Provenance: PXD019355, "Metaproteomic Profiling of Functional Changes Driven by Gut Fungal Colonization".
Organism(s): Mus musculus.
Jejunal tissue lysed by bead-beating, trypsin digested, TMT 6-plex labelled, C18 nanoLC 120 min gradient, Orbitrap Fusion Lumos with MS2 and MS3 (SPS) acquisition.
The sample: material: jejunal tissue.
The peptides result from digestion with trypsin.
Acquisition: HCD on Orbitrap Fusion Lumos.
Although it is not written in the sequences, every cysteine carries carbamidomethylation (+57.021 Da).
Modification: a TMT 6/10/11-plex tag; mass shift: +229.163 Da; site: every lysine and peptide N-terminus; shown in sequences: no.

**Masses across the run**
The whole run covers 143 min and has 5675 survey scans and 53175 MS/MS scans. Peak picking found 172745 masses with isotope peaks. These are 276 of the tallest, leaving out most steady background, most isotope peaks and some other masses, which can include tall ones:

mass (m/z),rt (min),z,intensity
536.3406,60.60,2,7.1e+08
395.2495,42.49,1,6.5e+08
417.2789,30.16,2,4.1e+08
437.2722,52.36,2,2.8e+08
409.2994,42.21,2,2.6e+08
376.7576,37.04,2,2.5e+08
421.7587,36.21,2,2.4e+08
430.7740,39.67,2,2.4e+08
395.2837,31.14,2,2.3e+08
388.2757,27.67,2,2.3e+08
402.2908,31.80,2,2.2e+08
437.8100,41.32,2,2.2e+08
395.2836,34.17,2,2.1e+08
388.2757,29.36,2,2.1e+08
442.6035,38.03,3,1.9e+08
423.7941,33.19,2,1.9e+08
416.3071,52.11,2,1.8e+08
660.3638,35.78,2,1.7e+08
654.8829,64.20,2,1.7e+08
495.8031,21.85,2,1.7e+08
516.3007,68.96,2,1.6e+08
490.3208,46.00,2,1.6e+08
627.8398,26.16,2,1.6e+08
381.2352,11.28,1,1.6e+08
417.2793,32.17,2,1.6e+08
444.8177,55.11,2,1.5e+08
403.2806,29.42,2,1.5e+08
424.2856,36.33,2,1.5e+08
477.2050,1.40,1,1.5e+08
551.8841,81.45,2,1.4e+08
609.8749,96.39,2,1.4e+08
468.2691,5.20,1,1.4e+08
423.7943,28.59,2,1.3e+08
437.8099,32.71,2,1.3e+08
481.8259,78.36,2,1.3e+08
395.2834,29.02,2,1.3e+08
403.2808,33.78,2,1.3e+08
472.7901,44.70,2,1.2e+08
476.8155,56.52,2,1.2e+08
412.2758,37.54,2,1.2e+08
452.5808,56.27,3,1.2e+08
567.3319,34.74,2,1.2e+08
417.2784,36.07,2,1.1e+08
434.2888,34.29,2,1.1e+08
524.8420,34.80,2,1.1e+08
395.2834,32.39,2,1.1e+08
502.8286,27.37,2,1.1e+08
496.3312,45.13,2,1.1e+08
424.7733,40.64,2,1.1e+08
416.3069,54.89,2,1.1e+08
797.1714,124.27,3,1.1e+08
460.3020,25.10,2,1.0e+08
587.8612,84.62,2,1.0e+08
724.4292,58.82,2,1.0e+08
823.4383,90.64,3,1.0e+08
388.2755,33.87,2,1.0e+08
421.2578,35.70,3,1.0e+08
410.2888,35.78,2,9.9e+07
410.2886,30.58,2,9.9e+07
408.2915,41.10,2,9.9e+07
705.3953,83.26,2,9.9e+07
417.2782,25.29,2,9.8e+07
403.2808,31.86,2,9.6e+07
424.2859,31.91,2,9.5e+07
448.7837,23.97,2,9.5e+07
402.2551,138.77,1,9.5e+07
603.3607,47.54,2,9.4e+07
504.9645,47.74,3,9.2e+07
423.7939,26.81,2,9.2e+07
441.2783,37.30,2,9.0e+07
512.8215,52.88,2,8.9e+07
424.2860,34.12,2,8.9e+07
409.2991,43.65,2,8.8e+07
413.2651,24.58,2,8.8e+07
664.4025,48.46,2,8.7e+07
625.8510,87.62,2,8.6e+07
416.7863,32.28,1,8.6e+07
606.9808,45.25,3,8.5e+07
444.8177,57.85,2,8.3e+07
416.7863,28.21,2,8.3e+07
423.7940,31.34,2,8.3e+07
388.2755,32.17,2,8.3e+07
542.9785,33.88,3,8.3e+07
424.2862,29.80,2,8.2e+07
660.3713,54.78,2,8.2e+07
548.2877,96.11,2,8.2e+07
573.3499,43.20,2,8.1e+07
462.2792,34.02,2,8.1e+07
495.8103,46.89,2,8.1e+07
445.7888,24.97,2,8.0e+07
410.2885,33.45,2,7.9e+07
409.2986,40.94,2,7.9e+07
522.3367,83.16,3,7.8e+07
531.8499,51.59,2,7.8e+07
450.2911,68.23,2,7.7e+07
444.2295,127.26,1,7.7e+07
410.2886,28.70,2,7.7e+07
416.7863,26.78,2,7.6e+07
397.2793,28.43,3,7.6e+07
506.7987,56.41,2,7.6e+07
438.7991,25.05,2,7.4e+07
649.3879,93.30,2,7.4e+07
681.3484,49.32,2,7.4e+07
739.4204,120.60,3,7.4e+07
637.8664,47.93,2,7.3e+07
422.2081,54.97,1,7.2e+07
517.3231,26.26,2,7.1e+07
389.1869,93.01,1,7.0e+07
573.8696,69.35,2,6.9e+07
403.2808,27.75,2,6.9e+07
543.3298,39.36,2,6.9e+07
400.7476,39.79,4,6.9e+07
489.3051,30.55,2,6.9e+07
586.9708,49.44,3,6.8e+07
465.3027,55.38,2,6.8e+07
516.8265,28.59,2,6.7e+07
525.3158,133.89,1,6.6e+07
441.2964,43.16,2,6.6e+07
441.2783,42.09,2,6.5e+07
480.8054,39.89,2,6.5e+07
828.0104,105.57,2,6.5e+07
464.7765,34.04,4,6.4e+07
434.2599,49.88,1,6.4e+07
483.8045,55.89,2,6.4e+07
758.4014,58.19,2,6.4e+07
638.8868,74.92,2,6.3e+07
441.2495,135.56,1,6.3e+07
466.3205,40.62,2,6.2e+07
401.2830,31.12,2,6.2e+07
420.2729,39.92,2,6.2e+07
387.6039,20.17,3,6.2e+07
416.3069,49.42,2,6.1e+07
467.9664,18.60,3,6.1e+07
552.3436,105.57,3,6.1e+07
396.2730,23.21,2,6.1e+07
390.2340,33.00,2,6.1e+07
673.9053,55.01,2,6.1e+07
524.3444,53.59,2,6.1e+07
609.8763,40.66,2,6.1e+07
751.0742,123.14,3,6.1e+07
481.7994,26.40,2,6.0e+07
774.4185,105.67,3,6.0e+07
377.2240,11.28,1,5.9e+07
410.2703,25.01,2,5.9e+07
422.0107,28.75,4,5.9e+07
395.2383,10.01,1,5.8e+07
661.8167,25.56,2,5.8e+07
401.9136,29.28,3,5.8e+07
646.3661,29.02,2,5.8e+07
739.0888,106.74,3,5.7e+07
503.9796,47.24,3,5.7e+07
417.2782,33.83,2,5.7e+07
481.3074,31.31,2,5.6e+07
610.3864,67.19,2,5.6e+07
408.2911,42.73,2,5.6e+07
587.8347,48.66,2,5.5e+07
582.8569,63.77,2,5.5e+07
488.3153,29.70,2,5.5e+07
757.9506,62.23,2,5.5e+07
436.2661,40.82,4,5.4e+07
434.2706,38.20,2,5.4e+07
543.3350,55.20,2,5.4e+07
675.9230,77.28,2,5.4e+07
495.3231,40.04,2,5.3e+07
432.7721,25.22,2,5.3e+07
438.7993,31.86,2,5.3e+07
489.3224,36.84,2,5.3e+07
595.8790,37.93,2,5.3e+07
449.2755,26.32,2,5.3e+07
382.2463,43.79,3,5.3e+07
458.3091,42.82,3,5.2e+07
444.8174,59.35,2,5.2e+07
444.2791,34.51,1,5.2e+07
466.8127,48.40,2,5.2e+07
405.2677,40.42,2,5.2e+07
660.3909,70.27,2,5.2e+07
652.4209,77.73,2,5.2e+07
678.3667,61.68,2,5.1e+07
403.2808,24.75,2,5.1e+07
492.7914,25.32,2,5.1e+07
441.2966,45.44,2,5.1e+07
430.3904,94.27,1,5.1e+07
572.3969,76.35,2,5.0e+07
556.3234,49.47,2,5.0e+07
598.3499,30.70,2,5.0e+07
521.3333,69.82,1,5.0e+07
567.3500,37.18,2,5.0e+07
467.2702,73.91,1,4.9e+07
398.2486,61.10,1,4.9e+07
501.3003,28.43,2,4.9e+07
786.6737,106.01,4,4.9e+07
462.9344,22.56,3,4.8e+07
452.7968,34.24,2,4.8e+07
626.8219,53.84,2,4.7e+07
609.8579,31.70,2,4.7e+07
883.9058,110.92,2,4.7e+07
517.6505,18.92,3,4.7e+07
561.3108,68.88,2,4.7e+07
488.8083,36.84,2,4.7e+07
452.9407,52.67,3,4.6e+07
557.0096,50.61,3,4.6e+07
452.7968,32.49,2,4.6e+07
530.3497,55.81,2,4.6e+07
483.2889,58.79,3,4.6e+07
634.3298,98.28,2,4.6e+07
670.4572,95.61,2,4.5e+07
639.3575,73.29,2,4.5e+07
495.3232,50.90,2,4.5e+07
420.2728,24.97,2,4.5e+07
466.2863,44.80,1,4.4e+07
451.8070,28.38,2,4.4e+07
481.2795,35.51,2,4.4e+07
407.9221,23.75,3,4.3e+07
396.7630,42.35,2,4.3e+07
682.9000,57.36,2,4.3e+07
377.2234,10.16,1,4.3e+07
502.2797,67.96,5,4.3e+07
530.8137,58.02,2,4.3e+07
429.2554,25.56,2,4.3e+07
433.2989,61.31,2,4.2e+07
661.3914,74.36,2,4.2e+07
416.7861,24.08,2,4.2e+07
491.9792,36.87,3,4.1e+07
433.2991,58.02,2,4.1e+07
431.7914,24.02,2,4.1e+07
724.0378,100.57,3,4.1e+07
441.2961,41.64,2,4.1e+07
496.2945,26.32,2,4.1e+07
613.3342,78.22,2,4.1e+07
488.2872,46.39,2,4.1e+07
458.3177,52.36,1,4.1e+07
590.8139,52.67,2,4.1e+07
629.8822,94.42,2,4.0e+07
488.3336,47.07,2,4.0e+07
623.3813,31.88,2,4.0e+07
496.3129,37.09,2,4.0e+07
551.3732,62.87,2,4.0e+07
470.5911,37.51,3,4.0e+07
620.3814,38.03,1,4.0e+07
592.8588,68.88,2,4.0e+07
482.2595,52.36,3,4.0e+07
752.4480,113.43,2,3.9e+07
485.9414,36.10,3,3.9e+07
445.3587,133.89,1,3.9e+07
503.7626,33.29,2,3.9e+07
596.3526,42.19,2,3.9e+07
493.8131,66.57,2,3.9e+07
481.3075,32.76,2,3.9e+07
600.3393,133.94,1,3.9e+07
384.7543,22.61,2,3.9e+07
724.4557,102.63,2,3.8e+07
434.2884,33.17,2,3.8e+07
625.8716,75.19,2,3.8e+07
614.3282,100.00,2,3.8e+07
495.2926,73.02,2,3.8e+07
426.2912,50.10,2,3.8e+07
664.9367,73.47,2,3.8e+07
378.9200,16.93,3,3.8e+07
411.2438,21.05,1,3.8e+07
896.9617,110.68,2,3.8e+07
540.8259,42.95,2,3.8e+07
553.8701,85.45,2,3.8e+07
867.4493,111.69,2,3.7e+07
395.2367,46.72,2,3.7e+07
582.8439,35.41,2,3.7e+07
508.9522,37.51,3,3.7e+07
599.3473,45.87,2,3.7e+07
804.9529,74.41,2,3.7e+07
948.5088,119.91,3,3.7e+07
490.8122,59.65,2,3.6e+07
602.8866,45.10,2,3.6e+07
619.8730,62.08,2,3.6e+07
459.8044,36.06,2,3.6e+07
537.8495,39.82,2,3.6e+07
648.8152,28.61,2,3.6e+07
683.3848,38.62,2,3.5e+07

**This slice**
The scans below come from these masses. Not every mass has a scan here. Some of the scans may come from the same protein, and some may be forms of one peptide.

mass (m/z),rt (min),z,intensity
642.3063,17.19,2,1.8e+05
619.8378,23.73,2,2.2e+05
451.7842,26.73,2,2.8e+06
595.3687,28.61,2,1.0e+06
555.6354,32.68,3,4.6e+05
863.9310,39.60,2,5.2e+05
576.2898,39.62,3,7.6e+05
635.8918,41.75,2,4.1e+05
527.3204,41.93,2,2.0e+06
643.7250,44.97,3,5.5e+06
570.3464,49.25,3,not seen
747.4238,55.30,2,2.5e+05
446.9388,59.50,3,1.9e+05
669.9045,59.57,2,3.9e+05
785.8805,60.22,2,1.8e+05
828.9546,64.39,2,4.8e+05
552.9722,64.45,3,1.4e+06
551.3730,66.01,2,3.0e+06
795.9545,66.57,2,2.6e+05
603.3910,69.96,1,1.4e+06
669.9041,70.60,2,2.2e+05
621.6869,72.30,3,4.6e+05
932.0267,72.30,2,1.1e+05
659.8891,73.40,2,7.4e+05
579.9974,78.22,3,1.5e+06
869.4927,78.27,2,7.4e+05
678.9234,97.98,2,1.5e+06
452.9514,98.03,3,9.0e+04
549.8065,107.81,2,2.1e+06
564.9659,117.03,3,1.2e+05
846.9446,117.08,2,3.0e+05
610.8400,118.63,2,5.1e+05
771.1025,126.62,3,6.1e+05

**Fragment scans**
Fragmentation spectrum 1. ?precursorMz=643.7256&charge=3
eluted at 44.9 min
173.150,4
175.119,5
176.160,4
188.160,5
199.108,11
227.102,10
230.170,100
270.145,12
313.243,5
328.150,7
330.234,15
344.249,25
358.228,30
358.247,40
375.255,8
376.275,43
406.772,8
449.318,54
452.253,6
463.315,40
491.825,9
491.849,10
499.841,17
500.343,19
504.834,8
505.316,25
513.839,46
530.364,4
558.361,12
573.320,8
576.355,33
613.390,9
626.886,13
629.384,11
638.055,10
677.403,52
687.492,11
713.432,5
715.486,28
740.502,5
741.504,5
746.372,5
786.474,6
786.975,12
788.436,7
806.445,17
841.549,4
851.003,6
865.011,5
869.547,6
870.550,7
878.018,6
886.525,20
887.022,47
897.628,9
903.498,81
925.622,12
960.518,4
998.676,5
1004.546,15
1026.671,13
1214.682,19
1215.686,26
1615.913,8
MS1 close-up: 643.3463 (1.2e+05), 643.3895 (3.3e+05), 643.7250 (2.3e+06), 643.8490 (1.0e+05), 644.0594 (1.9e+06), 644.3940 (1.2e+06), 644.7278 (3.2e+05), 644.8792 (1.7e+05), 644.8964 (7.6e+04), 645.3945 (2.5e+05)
Fragment assignments: {"199.108": "int(TP)", "227.102": "int(PE)", "230.170": "cleaved tag", "328.150": "int(TPE)", "330.234": "a1", "358.228": "b1", "358.247": "b2++", "376.275": "y1", "406.772": "b3++", "452.253": "y6++", "463.315": "b4++", "504.834": "b5-H2O++", "505.316": "y2", "513.839": "b5++", "576.355": "y3", "626.886": "b7++", "638.055": "precursor-NH3+++", "677.403": "y4", "687.492": "a2", "715.486": "b2", "786.474": "y10++", "788.436": "y5-H2O", "806.445": "y5", "897.628": "a4", "903.498": "y6", "925.622": "b4", "998.676": "a5", "1004.546": "y7", "1026.671": "b5", "1214.682": "y9", "1215.686": "y9 M+1"}
Candidate peptides:
- QKPITPETAEK - 99%
From: Cell division control protein 42 homolog (Cdc42, P60766)

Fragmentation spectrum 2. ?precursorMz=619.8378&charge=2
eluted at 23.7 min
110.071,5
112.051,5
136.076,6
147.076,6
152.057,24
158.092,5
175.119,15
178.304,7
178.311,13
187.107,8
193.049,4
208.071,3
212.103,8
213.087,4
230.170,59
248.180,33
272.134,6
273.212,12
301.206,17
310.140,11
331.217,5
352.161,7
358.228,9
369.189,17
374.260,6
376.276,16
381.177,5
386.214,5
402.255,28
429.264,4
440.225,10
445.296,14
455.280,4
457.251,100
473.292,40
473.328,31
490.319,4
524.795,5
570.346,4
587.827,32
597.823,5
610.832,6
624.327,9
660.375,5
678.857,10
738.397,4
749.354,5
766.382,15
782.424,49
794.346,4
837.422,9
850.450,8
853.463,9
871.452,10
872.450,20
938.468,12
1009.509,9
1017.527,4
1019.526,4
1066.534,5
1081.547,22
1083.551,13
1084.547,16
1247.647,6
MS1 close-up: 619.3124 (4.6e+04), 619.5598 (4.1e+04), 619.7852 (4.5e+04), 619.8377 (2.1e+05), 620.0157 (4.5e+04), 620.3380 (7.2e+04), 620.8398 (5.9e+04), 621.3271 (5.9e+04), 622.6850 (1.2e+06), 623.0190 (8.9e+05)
Fragment assignments: {"158.092": "y1-NH3", "175.119": "y1", "212.103": "int(PN)", "213.087": "int(PD)", "230.170": "cleaved tag", "272.134": "y2-NH3", "273.212": "a1", "301.206": "b1", "310.140": "int(PPD)", "369.189": "y3-NH3", "374.260": "a2", "381.177": "int(APPD)", "386.214": "y3", "402.255": "b2", "440.225": "y4-NH3", "445.296": "a3", "455.280": "b3-H2O", "457.251": "y4", "473.292": "b3", "570.346": "b4", "610.832": "precursor-H2O++", "749.354": "y7-NH3", "766.382": "y7", "782.424": "b6", "837.422": "y8", "853.463": "b7", "938.468": "y9"}
Candidate peptides:
- ATAPPDAPNR - 99%
From: Vinculin (Vcl, Q64727)

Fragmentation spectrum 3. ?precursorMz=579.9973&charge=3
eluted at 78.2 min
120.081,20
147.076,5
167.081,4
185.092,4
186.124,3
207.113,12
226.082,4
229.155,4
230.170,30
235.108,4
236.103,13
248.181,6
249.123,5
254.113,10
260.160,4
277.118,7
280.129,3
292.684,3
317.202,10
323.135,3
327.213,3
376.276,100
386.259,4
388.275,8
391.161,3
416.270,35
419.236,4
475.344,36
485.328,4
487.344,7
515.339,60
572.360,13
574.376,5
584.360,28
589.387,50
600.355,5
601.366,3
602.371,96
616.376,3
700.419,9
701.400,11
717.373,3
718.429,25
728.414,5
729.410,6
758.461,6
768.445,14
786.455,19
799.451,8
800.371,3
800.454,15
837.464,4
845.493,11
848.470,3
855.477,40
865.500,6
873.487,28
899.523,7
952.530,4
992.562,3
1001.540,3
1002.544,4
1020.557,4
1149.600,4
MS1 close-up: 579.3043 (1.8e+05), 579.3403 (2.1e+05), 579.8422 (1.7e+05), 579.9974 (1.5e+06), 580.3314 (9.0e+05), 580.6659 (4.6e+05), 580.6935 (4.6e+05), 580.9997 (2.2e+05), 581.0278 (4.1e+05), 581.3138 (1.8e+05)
Fragment assignments: {"120.081": "F immonium", "167.081": "int(SP-H2O)", "185.092": "int(SP)", "207.113": "int(SF-CO)", "230.170": "cleaved tag", "235.108": "int(SF)", "249.123": "int(FE-CO)", "277.118": "int(FE)", "317.202": "b1", "376.276": "y1", "388.275": "a2", "391.161": "int(FEN)", "416.270": "b2", "475.344": "y2", "487.344": "a3", "515.339": "b3", "572.360": "y3-NH3", "574.376": "a4", "584.360": "b4-H2O", "589.387": "y3", "602.371": "b4", "700.419": "y4-H2O", "701.400": "y4-NH3", "718.429": "y4", "758.461": "a6", "768.445": "b6-H2O", "786.455": "b6", "845.493": "a7", "848.470": "y5-NH3", "855.477": "b7-H2O", "865.500": "y5", "873.487": "b7", "952.530": "y6", "992.562": "a8", "1002.544": "b8-H2O", "1020.557": "b8", "1149.600": "b9"}
Candidate peptides:
- SVVSPSSFENVK - 99%
From: Cell division control protein 42 homolog (Cdc42, P60766)

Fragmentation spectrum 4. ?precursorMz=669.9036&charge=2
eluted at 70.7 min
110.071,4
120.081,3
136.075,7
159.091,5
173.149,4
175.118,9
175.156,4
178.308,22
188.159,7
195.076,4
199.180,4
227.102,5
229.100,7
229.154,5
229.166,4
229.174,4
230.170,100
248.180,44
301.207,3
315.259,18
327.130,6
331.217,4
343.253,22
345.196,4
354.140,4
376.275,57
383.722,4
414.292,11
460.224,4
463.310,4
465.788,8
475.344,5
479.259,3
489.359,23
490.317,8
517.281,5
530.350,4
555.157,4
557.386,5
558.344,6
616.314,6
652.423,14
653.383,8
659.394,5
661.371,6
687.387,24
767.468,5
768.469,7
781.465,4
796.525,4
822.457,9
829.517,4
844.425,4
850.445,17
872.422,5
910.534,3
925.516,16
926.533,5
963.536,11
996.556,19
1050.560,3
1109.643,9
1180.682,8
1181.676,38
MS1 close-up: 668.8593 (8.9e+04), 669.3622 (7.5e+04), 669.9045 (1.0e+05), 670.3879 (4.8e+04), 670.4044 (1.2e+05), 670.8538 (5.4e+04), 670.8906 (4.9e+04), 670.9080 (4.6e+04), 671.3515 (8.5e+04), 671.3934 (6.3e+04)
Fragment assignments: {"136.075": "Y immonium", "230.170": "cleaved tag", "331.217": "b1", "376.275": "y1", "489.359": "y2", "530.350": "a3", "558.344": "b3", "652.423": "y3", "659.394": "a4", "687.387": "b4", "781.465": "y4", "822.457": "a5", "850.445": "b5", "963.536": "b6"}
Candidate peptides:
- TNLEYLK - 95%
From: Structural maintenance of chromosomes protein 6 (Smc6, Q924W5)

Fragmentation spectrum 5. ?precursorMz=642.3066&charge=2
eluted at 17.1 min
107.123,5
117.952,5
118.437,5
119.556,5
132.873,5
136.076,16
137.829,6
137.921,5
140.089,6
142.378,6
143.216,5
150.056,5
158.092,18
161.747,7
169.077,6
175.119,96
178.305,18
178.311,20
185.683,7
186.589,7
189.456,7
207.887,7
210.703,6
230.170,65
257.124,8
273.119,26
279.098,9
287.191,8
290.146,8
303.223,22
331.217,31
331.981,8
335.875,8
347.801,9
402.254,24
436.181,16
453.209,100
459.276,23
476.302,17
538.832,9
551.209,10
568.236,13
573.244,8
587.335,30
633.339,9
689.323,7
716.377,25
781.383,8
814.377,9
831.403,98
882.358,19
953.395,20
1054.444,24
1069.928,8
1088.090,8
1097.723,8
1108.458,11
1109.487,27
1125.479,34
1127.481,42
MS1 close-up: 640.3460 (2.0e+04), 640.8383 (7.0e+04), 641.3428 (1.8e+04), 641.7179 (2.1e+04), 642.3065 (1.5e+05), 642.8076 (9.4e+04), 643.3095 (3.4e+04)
Fragment assignments: {"136.076": "Y immonium", "158.092": "y1-NH3", "175.119": "y1", "230.170": "cleaved tag", "257.124": "int(AGQ)", "273.119": "y2-NH3", "279.098": "int(DY)", "290.146": "y2", "303.223": "a1", "331.217": "b1", "402.254": "b2", "436.181": "y3-NH3", "453.209": "y3", "459.276": "b3", "551.209": "y4-NH3", "568.236": "y4", "587.335": "b4", "716.377": "b5", "814.377": "b6-NH3", "831.403": "b6", "882.358": "y7", "953.395": "y8", "1109.487": "b8"}
Candidate peptides:
- TAGQEDYDR - 99%
From: Cell division control protein 42 homolog (Cdc42, P60766) (or a close relative)

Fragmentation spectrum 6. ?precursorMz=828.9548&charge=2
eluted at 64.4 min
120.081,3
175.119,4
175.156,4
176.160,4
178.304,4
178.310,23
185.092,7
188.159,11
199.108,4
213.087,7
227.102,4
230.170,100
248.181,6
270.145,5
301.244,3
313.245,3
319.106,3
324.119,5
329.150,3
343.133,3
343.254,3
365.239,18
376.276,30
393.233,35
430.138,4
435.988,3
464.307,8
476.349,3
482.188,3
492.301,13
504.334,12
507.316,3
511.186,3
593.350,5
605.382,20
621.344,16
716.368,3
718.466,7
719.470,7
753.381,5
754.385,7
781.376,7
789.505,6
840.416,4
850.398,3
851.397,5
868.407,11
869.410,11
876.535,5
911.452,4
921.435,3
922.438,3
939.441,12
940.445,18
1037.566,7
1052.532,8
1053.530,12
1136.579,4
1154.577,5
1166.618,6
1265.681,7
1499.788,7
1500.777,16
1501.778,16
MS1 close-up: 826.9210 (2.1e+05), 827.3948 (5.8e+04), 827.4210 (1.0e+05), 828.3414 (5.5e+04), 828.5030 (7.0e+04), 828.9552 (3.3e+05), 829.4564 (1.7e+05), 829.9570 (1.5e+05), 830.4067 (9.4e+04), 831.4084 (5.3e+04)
Fragment assignments: {"230.170": "cleaved tag", "319.106": "int(CSA)", "365.239": "a1", "376.276": "y1", "393.233": "b1", "464.307": "a2", "492.301": "b2", "504.334": "y2", "593.350": "a3", "605.382": "y3", "621.344": "b3", "718.466": "y4", "753.381": "a4", "781.376": "b4", "789.505": "y5", "840.416": "a5", "850.398": "b5-H2O", "868.407": "b5", "869.410": "b5 M+1", "876.535": "y6", "911.452": "a6", "921.435": "b6-H2O", "939.441": "b6", "1052.532": "b7"}
Candidate peptides:
- YVECSALTQK - 99%
From: Cell division control protein 42 homolog (Cdc42, P60766) (or a close relative)

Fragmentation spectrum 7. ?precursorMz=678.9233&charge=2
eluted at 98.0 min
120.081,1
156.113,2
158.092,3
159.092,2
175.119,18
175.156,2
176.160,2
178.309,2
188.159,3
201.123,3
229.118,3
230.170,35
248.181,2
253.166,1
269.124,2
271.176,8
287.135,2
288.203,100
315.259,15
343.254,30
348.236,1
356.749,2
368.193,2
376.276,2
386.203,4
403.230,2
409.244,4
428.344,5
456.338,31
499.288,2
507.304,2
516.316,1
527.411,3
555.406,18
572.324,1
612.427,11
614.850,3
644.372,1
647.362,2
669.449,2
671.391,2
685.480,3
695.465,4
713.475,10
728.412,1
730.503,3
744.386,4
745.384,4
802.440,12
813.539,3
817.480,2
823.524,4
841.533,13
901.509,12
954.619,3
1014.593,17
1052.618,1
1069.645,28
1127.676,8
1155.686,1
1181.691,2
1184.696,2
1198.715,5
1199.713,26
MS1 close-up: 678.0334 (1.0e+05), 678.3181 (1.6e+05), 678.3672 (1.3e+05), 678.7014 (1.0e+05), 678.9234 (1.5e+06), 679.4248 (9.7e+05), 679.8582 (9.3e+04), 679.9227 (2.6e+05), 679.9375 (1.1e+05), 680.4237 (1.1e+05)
Fragment assignments: {"158.092": "y1-NH3", "175.119": "y1", "201.123": "int(ID-CO)", "229.118": "int(ID)", "230.170": "cleaved tag", "269.124": "int(GTQ-H2O)", "271.176": "y2-NH3", "287.135": "int(GTQ)", "288.203": "y2", "315.259": "a1", "343.254": "b1", "386.203": "y3-NH3", "403.230": "y3", "428.344": "a2", "456.338": "b2", "499.288": "y4-NH3", "516.316": "y4", "527.411": "a3", "555.406": "b3", "612.427": "b4", "644.372": "y5", "685.480": "a5", "695.465": "b5-H2O", "713.475": "b5", "802.440": "y7", "813.539": "a6", "823.524": "b6-H2O", "841.533": "b6", "901.509": "y8", "954.619": "b7", "1014.593": "y9", "1052.618": "b8-NH3", "1069.645": "b8"}
Candidate peptides:
- LLVGTQIDLR - 99%
From: Cell division control protein 42 homolog (Cdc42, P60766)

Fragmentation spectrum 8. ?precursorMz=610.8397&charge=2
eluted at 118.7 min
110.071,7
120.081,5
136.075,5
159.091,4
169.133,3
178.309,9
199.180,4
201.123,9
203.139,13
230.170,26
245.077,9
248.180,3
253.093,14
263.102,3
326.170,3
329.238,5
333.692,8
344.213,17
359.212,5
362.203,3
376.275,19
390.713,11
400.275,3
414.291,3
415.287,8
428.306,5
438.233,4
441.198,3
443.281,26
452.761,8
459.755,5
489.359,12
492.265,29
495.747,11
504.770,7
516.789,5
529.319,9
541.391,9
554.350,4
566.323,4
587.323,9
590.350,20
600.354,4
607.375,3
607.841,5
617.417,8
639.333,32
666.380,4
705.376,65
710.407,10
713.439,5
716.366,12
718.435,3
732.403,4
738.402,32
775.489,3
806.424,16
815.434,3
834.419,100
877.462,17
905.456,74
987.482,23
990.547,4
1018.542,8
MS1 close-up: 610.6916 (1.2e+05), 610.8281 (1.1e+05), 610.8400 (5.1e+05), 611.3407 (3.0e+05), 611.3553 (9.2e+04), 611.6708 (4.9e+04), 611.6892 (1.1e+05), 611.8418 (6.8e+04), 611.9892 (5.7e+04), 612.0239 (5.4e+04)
Fragment assignments: {"120.081": "F immonium", "203.139": "y2", "230.170": "cleaved tag", "245.077": "int(DE)", "263.102": "int(FD)", "344.213": "b1", "415.287": "a2", "443.281": "b2", "590.350": "b3", "705.376": "b4", "806.424": "a5", "834.419": "b5", "877.462": "y8", "905.456": "b6", "990.547": "a7", "1018.542": "b7"}
Candidate peptides:
- NVFDEAILA - 99%
From: Cell division control protein 42 homolog (Cdc42, P60766)

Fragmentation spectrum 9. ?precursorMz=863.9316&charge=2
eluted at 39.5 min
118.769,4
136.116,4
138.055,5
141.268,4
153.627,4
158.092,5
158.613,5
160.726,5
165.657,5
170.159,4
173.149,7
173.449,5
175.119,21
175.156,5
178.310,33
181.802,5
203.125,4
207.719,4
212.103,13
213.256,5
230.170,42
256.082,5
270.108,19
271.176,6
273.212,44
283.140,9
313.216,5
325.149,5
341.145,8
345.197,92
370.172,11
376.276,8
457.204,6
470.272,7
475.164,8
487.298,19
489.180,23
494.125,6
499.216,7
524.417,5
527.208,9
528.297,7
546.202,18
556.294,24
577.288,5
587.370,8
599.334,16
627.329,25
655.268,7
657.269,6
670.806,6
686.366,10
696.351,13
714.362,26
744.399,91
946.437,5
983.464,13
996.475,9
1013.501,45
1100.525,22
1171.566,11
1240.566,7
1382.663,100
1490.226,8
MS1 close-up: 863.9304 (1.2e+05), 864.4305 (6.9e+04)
Fragment assignments: {"158.092": "y1-NH3", "175.119": "y1", "212.103": "int(PN)", "230.170": "cleaved tag", "270.108": "int(PGD)", "271.176": "y2-NH3", "283.140": "int(PNA)", "341.145": "int(PGDA)", "345.197": "b1", "370.172": "int(PNAS)", "470.272": "y4-NH3", "487.298": "y4", "527.208": "int(PGDAGE)", "528.297": "a3", "556.294": "b3", "577.288": "y12-H2O++", "599.334": "a4", "627.329": "b4", "686.366": "a5", "696.351": "b5-H2O", "714.362": "b5", "744.399": "y7", "983.464": "b8", "996.475": "y10-NH3", "1013.501": "y10", "1100.525": "y11", "1171.566": "y12", "1240.566": "b11", "1382.663": "y14"}
Candidate peptides:
- DPNASPGDAGEQAIR - 99%
From: Vinculin (Vcl, Q64727)

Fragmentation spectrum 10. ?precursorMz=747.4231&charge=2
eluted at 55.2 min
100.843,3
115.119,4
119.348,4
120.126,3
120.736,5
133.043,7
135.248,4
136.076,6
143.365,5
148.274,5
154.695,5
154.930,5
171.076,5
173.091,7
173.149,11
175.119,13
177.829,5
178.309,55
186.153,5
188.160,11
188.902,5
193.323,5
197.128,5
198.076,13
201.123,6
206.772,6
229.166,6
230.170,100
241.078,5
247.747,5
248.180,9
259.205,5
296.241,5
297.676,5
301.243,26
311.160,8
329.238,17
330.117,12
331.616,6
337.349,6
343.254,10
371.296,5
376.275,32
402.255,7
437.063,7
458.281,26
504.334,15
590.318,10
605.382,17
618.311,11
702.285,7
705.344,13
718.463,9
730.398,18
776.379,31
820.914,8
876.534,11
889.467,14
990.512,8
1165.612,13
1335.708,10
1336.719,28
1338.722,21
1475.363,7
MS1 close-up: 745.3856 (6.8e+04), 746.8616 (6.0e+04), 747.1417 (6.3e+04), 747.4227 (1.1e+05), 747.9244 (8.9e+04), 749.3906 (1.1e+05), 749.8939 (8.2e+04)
Compared with scan 6, this peptide measures about 163.06 Da lighter. The peaks in common include that scan's y1, y2, y3, y4 and y6. Shifted by that mass: scan 6's b2 to 329.238 (b1 here), b3 to 458.281 (b2 here), b4 to 618.311 (b3 here), b5 to 705.344 (b4 here), b6 to 776.379 (b5 here).
Fragment assignments: {"133.043": "C(cam) immonium", "230.170": "cleaved tag", "301.243": "a1", "329.238": "b1", "376.275": "y1", "458.281": "b2", "504.334": "y2", "590.318": "a3", "605.382": "y3", "618.311": "b3", "705.344": "b4", "718.463": "y4", "776.379": "b5", "876.534": "y6", "889.467": "b6", "990.512": "b7", "1165.612": "y8"}
Candidate peptides:
- VECSALTQK - 99%
From: Cell division control protein 42 homolog (Cdc42, P60766) (or a close relative)

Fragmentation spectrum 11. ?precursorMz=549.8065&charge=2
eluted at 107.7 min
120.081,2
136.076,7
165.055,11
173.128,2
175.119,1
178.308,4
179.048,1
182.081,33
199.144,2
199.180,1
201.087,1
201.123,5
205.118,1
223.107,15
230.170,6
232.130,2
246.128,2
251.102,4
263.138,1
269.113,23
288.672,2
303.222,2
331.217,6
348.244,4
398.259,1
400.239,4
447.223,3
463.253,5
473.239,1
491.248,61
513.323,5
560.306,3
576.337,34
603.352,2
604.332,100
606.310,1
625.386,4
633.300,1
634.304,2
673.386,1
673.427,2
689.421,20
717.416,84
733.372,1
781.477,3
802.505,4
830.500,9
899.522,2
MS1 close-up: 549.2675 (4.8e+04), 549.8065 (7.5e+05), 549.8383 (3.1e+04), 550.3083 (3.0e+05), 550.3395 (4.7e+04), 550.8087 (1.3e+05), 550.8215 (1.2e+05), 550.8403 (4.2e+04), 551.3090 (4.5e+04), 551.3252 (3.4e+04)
Fragment assignments: {"136.076": "Y immonium", "173.128": "int(IS-CO)", "182.081": "y1", "201.123": "int(IS)", "230.170": "cleaved tag", "251.102": "y2-H2O", "269.113": "y2", "303.222": "a1", "331.217": "b1", "463.253": "a2", "473.239": "b2-H2O", "491.248": "b2", "576.337": "a3", "604.332": "b3", "689.421": "a4", "717.416": "b4", "802.505": "a5", "830.500": "b5", "899.522": "b6-H2O"}
Candidate peptides:
- TCLLISY - 99%
From: Cell division control protein 42 homolog (Cdc42, P60766) (or a close relative)

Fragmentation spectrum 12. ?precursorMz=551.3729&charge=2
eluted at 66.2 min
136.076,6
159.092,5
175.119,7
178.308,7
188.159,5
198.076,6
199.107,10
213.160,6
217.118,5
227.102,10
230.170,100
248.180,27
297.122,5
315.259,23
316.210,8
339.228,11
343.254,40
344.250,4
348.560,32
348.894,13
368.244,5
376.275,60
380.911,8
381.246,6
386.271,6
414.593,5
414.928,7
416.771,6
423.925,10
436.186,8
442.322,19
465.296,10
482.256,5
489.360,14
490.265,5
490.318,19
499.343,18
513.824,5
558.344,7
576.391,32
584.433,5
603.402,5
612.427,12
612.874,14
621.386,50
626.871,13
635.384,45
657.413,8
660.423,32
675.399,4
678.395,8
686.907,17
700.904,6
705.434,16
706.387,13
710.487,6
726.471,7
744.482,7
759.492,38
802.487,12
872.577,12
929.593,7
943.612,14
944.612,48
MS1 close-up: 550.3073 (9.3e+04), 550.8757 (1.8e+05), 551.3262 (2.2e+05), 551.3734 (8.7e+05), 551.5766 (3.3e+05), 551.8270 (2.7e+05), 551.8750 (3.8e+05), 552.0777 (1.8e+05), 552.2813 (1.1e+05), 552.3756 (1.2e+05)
Fragment assignments: {"230.170": "cleaved tag", "315.259": "a1", "343.254": "b1", "376.275": "y1", "442.322": "b2", "490.318": "y3", "499.343": "b3", "584.433": "a4", "603.402": "y4", "612.427": "b4", "660.423": "y5", "726.471": "b6", "759.492": "y6"}
Candidate peptides:
- IVGLGGK - 95%
From: Structural maintenance of chromosomes protein 6 (Smc6, Q924W5)

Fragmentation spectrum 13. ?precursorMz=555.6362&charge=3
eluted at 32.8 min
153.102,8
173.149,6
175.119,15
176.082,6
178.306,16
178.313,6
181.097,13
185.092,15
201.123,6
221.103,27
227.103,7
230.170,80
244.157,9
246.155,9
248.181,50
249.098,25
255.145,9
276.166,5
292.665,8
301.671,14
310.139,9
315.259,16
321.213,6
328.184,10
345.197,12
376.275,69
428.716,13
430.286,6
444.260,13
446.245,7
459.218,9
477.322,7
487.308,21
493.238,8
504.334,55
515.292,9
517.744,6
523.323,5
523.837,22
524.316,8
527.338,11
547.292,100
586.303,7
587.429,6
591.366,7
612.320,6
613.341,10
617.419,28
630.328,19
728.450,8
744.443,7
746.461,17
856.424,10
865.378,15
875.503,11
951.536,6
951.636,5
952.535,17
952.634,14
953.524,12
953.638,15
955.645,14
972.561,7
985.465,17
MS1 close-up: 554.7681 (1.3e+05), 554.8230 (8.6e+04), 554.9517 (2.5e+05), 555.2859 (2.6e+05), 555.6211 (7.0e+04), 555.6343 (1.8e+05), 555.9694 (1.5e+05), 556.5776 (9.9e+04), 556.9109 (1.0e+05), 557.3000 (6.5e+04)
Fragment assignments: nothing assigned
Candidate peptides: no peptide assigned

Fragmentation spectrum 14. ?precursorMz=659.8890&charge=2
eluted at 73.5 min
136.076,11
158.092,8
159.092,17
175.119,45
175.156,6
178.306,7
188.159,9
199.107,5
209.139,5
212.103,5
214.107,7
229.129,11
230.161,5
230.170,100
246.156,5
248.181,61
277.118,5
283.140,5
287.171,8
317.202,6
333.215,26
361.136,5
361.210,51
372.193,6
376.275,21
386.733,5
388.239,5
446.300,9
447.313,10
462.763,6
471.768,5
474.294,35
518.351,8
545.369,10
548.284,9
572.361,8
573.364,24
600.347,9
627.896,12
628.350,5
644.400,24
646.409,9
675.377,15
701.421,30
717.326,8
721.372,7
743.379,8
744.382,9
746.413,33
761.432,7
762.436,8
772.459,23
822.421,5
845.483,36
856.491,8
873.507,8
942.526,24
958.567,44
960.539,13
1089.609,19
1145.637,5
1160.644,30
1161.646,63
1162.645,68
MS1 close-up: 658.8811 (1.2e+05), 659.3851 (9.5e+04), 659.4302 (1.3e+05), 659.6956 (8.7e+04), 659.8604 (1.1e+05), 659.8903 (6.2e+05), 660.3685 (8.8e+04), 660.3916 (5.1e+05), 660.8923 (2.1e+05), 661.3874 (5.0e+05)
Fragment assignments: {"158.092": "y1-NH3", "175.119": "y1", "229.129": "y2-NH3", "230.170": "cleaved tag", "246.156": "y2", "333.215": "a1", "361.210": "b1", "446.300": "a2", "474.294": "b2", "545.369": "a3", "573.364": "b3", "600.347": "y6-H2O", "644.400": "b4", "675.377": "y7", "701.421": "b5", "746.413": "y8", "772.459": "b6", "845.483": "y9", "873.507": "b7", "942.526": "b8-H2O", "958.567": "y10", "960.539": "b8"}
Candidate peptides:
- MLVAGATSIAR - 99%
From: Vinculin (Vcl, Q64727)

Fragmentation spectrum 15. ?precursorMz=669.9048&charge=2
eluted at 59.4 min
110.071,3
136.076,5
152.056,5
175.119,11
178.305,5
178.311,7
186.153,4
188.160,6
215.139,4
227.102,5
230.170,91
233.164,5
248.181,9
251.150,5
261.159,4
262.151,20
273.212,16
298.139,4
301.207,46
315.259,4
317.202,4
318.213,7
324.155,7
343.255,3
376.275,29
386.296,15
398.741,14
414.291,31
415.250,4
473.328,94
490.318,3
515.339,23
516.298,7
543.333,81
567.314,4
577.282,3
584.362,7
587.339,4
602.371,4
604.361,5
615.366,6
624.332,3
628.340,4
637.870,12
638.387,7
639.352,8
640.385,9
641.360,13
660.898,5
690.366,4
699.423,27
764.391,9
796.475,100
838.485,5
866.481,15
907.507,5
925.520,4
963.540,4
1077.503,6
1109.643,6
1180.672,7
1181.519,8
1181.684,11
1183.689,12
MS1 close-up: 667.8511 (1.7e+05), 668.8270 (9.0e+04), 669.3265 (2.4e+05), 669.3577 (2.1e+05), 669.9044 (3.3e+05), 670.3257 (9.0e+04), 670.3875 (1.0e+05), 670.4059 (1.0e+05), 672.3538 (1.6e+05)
Fragment assignments: {"227.102": "int(EP)", "230.170": "cleaved tag", "273.212": "a1", "301.207": "b1", "324.155": "int(EPP)", "376.275": "y1", "386.296": "a2", "398.741": "y5++", "414.291": "b2", "473.328": "y2", "515.339": "a3", "543.333": "b3", "584.362": "y3-H2O", "602.371": "y3", "640.385": "b4", "660.898": "precursor-H2O++", "699.423": "y4", "796.475": "y5", "838.485": "a6", "866.481": "b6", "907.507": "y6-H2O", "925.520": "y6", "963.540": "b7"}
Candidate peptides:
- ALEPPEPK - 99%
From: Cell division control protein 42 homolog (Cdc42, P60766)

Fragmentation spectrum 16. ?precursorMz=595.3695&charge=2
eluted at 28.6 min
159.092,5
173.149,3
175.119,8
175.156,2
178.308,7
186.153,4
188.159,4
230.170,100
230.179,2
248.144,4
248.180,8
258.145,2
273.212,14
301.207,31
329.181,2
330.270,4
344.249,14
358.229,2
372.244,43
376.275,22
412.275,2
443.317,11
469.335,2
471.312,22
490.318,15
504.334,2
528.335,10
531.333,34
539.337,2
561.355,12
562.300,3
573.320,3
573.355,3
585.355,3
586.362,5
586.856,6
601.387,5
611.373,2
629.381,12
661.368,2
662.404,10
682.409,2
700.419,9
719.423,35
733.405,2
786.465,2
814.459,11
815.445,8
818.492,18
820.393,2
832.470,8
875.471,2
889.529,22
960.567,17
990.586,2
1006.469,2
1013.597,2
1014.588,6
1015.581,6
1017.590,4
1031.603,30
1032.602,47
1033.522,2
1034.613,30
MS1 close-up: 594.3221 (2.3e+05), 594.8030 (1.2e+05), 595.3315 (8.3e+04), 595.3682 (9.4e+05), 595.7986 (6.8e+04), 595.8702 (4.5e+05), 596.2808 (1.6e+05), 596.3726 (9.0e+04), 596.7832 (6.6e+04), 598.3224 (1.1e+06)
Fragment assignments: {"230.170": "cleaved tag", "258.145": "int(VGT)", "273.212": "a1", "301.207": "b1", "329.181": "int(AVGT)", "344.249": "a2", "372.244": "b2", "376.275": "y1", "443.317": "a3", "471.312": "b3", "490.318": "y2", "528.335": "b4", "561.355": "y3", "586.362": "precursor-H2O++", "586.856": "precursor-NH3++", "601.387": "a5", "611.373": "b5-H2O", "629.381": "b5", "662.404": "y4", "682.409": "b6-H2O", "700.419": "b6", "719.423": "y5", "786.465": "a7", "814.459": "b7", "818.492": "y6", "889.529": "y7"}
Candidate peptides:
- AAVGTANK - 99%
From: Vinculin (Vcl, Q64727)

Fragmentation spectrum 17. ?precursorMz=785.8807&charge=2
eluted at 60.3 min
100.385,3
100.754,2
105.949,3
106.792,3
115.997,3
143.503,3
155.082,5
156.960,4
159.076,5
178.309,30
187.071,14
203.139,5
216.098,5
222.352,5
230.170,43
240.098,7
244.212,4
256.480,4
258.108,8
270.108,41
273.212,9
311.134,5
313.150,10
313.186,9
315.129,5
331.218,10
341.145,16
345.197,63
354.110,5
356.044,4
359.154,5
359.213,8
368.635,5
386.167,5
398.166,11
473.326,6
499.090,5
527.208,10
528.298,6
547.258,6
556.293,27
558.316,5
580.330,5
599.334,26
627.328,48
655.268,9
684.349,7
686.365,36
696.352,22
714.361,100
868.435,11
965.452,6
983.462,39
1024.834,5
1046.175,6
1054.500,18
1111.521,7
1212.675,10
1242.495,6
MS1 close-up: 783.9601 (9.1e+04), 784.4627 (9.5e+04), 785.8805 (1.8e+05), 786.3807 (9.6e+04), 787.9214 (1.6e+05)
Relative to scan 9, the neutral mass is about 156.10 Da lighter. Shared peaks include that scan's b1, b3, b4, b5 and b8.
Fragment assignments: {"155.082": "int(PG)", "159.076": "int(AS)", "187.071": "int(DA)", "203.139": "y2", "230.170": "cleaved tag", "240.098": "int(EQ-H2O)", "258.108": "int(EQ)", "270.108": "int(PGD)", "313.150": "int(ASPG)", "313.186": "y3-H2O", "315.129": "int(GEQ)", "341.145": "int(PGDA)", "345.197": "b1", "386.167": "int(AGEQ)", "398.166": "int(PGDAG)", "527.208": "int(PGDAGE)", "528.298": "a3", "556.293": "b3", "599.334": "a4", "627.328": "b4", "686.365": "a5", "696.352": "b5-H2O", "714.361": "b5", "868.435": "b7", "965.452": "b8-H2O", "983.462": "b8", "1054.500": "b9", "1111.521": "b10"}
Candidate peptides:
- DPNASPGDAGEQAI - 99%
From: Vinculin (Vcl, Q64727)

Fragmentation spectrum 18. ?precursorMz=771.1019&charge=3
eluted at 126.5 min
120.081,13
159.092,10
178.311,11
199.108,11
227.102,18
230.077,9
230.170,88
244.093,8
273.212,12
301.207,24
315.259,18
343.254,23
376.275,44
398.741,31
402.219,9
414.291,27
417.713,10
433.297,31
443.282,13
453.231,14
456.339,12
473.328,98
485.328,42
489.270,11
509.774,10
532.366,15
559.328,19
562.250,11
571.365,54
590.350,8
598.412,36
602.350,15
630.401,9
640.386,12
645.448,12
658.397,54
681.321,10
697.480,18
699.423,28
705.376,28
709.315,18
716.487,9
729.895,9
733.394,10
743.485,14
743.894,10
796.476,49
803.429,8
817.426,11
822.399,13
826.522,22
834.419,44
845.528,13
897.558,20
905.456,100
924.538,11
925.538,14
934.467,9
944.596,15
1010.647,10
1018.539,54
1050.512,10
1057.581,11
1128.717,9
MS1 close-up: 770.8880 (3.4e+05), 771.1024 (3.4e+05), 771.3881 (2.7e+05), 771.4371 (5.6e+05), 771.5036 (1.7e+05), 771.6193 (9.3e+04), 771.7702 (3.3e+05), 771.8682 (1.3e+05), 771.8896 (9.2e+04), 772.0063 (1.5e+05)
Against scan 15, this peptide measures about 972.49 Da heavier. Recurring here: that scan's y1, y2, y4, y5 and y5++.
Fragment assignments: {"120.081": "F immonium", "230.170": "cleaved tag", "376.275": "y1", "398.741": "y5++", "443.282": "b2", "473.328": "y2", "590.350": "b3", "699.423": "y4", "705.376": "b4", "796.476": "y5", "834.419": "b5", "905.456": "b6", "1018.539": "b7"}
Candidate peptides:
- NVFDEAILAALEPPEPK - 99%
From: Cell division control protein 42 homolog (Cdc42, P60766)

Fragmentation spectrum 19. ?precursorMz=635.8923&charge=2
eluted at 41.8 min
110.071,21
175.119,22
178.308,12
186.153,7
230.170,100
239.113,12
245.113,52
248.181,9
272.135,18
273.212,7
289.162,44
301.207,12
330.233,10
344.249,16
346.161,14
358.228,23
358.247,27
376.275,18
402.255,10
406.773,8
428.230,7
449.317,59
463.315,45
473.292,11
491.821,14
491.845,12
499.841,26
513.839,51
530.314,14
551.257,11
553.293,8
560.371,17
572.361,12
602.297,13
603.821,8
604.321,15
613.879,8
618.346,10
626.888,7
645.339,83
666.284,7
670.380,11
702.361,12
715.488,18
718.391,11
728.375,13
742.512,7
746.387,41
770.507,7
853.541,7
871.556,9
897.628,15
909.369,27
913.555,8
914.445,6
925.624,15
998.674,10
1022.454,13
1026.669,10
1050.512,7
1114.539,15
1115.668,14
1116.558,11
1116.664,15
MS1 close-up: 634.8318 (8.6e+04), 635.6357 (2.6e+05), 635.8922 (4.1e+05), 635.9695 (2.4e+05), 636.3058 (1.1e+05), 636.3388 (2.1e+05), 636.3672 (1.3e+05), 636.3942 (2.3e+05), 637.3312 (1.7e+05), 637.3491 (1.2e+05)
Against scan 1, the neutral mass is about 658.38 Da lighter. The peaks in common include that scan's b1, b2, b4, b4++, b5 and b5++. Moved by the same mass: that scan's y6 to 245.113 (y2 here), y7 to 346.161 (y3 here).
Fragment assignments: {"230.170": "cleaved tag", "245.113": "y2", "330.233": "a1", "346.161": "y3", "358.228": "b1", "463.315": "b4++", "513.839": "b5++", "626.888": "precursor-H2O++", "715.488": "b2", "897.628": "a4", "913.555": "y6", "925.624": "b4", "998.674": "a5", "1026.669": "b5"}
Candidate peptides:
- QKPITPE - 80%
From: Cell division control protein 42 homolog (Cdc42, P60766), if the peptide is right

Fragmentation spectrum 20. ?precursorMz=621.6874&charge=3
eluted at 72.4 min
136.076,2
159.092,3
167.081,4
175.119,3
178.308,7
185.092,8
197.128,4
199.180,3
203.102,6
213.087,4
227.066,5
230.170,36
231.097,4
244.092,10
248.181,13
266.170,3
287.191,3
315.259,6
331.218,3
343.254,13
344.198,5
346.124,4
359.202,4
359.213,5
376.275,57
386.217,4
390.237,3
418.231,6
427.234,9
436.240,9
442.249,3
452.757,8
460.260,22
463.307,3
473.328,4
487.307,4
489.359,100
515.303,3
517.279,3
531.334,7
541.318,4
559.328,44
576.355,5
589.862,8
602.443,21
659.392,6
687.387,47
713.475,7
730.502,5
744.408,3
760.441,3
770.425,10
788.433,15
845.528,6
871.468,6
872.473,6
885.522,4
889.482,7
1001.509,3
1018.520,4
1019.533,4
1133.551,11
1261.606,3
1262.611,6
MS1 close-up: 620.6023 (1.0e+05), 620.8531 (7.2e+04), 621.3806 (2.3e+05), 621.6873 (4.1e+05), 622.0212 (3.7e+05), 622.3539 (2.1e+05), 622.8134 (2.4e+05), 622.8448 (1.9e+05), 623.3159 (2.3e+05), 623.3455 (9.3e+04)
Fragment assignments: {"185.092": "int(TT-H2O)", "203.102": "int(TT)", "213.087": "int(TE-H2O)", "230.170": "cleaved tag", "231.097": "int(TE)", "244.092": "int(DQ)", "331.218": "a1", "346.124": "int(TED)", "359.213": "b1", "376.275": "y1", "442.249": "b2-H2O", "460.260": "b2", "489.359": "y2", "531.334": "a3", "541.318": "b3-H2O", "559.328": "b3", "602.443": "y3", "659.392": "a4", "687.387": "b4", "713.475": "y4-NH3", "730.502": "y4", "744.408": "y11-NH3++", "760.441": "a5", "770.425": "b5-H2O", "788.433": "b5", "845.528": "y5", "871.468": "b6-H2O", "872.473": "b6-H2O M+1", "889.482": "b6", "1018.520": "b7", "1019.533": "b7 M+1", "1133.551": "b8", "1261.606": "b9"}
Candidate peptides:
- ETVQTTEDQILK - 99%
From: Vinculin (Vcl, Q64727)

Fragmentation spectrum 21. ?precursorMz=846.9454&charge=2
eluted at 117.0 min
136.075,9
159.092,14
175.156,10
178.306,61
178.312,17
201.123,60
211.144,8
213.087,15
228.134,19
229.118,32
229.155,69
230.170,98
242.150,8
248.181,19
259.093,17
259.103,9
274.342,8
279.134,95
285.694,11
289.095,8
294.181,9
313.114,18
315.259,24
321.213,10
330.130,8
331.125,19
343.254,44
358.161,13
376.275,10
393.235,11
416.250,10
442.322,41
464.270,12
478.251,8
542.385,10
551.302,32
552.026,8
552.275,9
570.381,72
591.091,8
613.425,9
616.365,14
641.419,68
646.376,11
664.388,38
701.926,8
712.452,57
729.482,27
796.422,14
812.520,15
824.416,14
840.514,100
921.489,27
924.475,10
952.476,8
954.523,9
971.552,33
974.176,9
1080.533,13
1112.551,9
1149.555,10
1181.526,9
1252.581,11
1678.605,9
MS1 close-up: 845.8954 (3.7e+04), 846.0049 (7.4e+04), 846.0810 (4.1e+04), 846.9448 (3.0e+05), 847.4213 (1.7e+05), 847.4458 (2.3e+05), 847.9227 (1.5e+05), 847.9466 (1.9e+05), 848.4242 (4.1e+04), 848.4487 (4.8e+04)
Fragment assignments: {"136.075": "Y immonium", "230.170": "cleaved tag", "279.134": "y2", "313.114": "int(QSD-H2O)", "315.259": "a1", "331.125": "int(QSD)", "343.254": "b1", "442.322": "b2", "542.385": "a3", "570.381": "b3", "613.425": "a4", "641.419": "b4", "712.452": "b5", "812.520": "a6", "840.514": "b6", "954.523": "b7-NH3", "971.552": "b7"}
Candidate peptides:
- LVQAAQMLQSDPY - 99%
From: Vinculin (Vcl, Q64727)

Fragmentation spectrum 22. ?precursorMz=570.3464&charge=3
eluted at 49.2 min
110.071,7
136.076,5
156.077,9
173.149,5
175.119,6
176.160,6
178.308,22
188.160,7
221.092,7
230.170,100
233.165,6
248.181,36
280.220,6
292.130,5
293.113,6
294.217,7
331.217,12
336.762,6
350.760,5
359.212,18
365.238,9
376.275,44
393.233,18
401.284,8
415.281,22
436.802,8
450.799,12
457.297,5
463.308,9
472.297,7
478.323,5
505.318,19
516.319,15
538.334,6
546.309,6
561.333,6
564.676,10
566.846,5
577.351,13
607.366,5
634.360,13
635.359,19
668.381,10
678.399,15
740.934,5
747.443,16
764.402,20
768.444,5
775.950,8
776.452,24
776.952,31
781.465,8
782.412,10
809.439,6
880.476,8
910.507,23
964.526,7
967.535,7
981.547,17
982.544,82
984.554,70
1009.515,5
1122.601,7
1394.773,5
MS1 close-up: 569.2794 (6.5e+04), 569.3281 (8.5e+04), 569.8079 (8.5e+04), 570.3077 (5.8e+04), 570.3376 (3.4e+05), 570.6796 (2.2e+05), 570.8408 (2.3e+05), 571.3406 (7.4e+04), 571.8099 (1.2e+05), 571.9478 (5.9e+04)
Fragment assignments: {"230.170": "cleaved tag", "294.217": "b1++", "350.760": "b2++", "376.275": "y1", "415.281": "b3++", "450.799": "b4++", "463.308": "y2", "516.319": "b5++", "564.676": "precursor-NH3+++", "566.846": "b6++", "577.351": "y3", "678.399": "y4", "809.439": "y5", "880.476": "y6", "1009.515": "y7", "1122.601": "y8"}
Candidate peptides:
- KLEAMTNSK - 99%
From: Vinculin (Vcl, Q64727)

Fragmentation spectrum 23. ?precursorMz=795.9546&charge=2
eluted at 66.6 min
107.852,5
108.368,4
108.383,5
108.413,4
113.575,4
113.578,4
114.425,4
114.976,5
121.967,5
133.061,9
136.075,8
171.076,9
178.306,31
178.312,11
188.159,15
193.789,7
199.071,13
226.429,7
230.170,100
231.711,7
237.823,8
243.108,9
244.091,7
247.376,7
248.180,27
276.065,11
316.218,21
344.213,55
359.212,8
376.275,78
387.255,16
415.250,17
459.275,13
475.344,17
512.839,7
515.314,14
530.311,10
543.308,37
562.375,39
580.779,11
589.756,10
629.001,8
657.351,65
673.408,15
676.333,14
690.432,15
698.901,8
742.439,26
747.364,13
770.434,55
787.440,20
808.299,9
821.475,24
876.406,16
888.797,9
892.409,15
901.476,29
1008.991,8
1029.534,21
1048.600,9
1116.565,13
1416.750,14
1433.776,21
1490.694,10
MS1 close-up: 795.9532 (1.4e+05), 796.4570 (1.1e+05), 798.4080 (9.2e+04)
Fragment assignments: {"230.170": "cleaved tag", "243.108": "int(QN)", "316.218": "a1", "344.213": "b1", "376.275": "y1", "387.255": "a2", "415.250": "b2", "475.344": "y2", "515.314": "a3", "543.308": "b3", "562.375": "y3", "657.351": "b4", "673.408": "y4-NH3", "690.432": "y4", "742.439": "a5", "770.434": "b5", "787.440": "precursor-NH3++", "821.475": "y5", "901.476": "b6", "1029.534": "b7", "1048.600": "y7", "1116.565": "b8"}
Candidate peptides:
- NAQNLMQSVK - 99%
From: Vinculin (Vcl, Q64727)

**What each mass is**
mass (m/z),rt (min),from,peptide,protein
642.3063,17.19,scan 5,TAGQEDYDR,Cdc42 (or a close relative)
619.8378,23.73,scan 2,ATAPPDAPNR,Vcl
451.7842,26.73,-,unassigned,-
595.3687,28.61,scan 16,AAVGTANK,Vcl
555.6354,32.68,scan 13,unassigned,-
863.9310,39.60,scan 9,DPNASPGDAGEQAIR,Vcl
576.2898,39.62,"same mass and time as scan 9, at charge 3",DPNASPGDAGEQAIR,Vcl
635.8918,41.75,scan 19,QKPITPE (uncertain),"Cdc42, if the peptide is right"
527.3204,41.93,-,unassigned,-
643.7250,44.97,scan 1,QKPITPETAEK,Cdc42
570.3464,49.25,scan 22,KLEAMTNSK,Vcl
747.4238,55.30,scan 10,VECSALTQK,Cdc42 (or a close relative)
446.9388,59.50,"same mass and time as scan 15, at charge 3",ALEPPEPK,Cdc42
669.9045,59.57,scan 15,ALEPPEPK,Cdc42
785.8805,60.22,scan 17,DPNASPGDAGEQAI,Vcl
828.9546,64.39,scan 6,YVECSALTQK,Cdc42 (or a close relative)
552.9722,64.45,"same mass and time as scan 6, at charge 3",YVECSALTQK,Cdc42 (or a close relative)
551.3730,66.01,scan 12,IVGLGGK,Smc6
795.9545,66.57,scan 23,NAQNLMQSVK,Vcl
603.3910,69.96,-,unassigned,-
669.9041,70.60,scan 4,TNLEYLK,Smc6
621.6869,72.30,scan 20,ETVQTTEDQILK,Vcl
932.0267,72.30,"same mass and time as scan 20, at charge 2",ETVQTTEDQILK,Vcl
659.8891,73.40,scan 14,MLVAGATSIAR,Vcl
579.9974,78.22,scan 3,SVVSPSSFENVK,Cdc42
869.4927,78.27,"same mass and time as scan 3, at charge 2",SVVSPSSFENVK,Cdc42
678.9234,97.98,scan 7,LLVGTQIDLR,Cdc42
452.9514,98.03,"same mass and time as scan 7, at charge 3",LLVGTQIDLR,Cdc42
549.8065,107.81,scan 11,TCLLISY,Cdc42 (or a close relative)
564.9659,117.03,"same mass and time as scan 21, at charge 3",LVQAAQMLQSDPY,Vcl
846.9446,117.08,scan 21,LVQAAQMLQSDPY,Vcl
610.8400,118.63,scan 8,NVFDEAILA,Cdc42
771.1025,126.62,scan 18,NVFDEAILAALEPPEPK,Cdc42

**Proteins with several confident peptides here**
- Scans 1, 3, 5, 6, 7, 8, 10, 11, 15 and 18: 10 peptides of Cell division control protein 42 homolog (Cdc42, P60766). These scans cover residues 17-23, 58-66, 83-94, 111-120, 134-144, 154-163 and 167-183 of its 191 residues. 4 of the peptides could also come from a close relative. Scan 19 may belong here too.
- Scans 2, 9, 14, 16, 17, 20, 21, 22 and 23: 9 peptides of Vinculin (Vcl, Q64727). These scans cover residues 60-71, 88-100, 286-300, 373-381, 613-622, 648-655, 748-758 and 1026-1035 of its 1066 residues.
- Scans 4 and 12: 2 peptides of Structural maintenance of chromosomes protein 6 (Smc6, Q924W5). These scans cover residues 96-102 and 275-281 of its 1097 residues.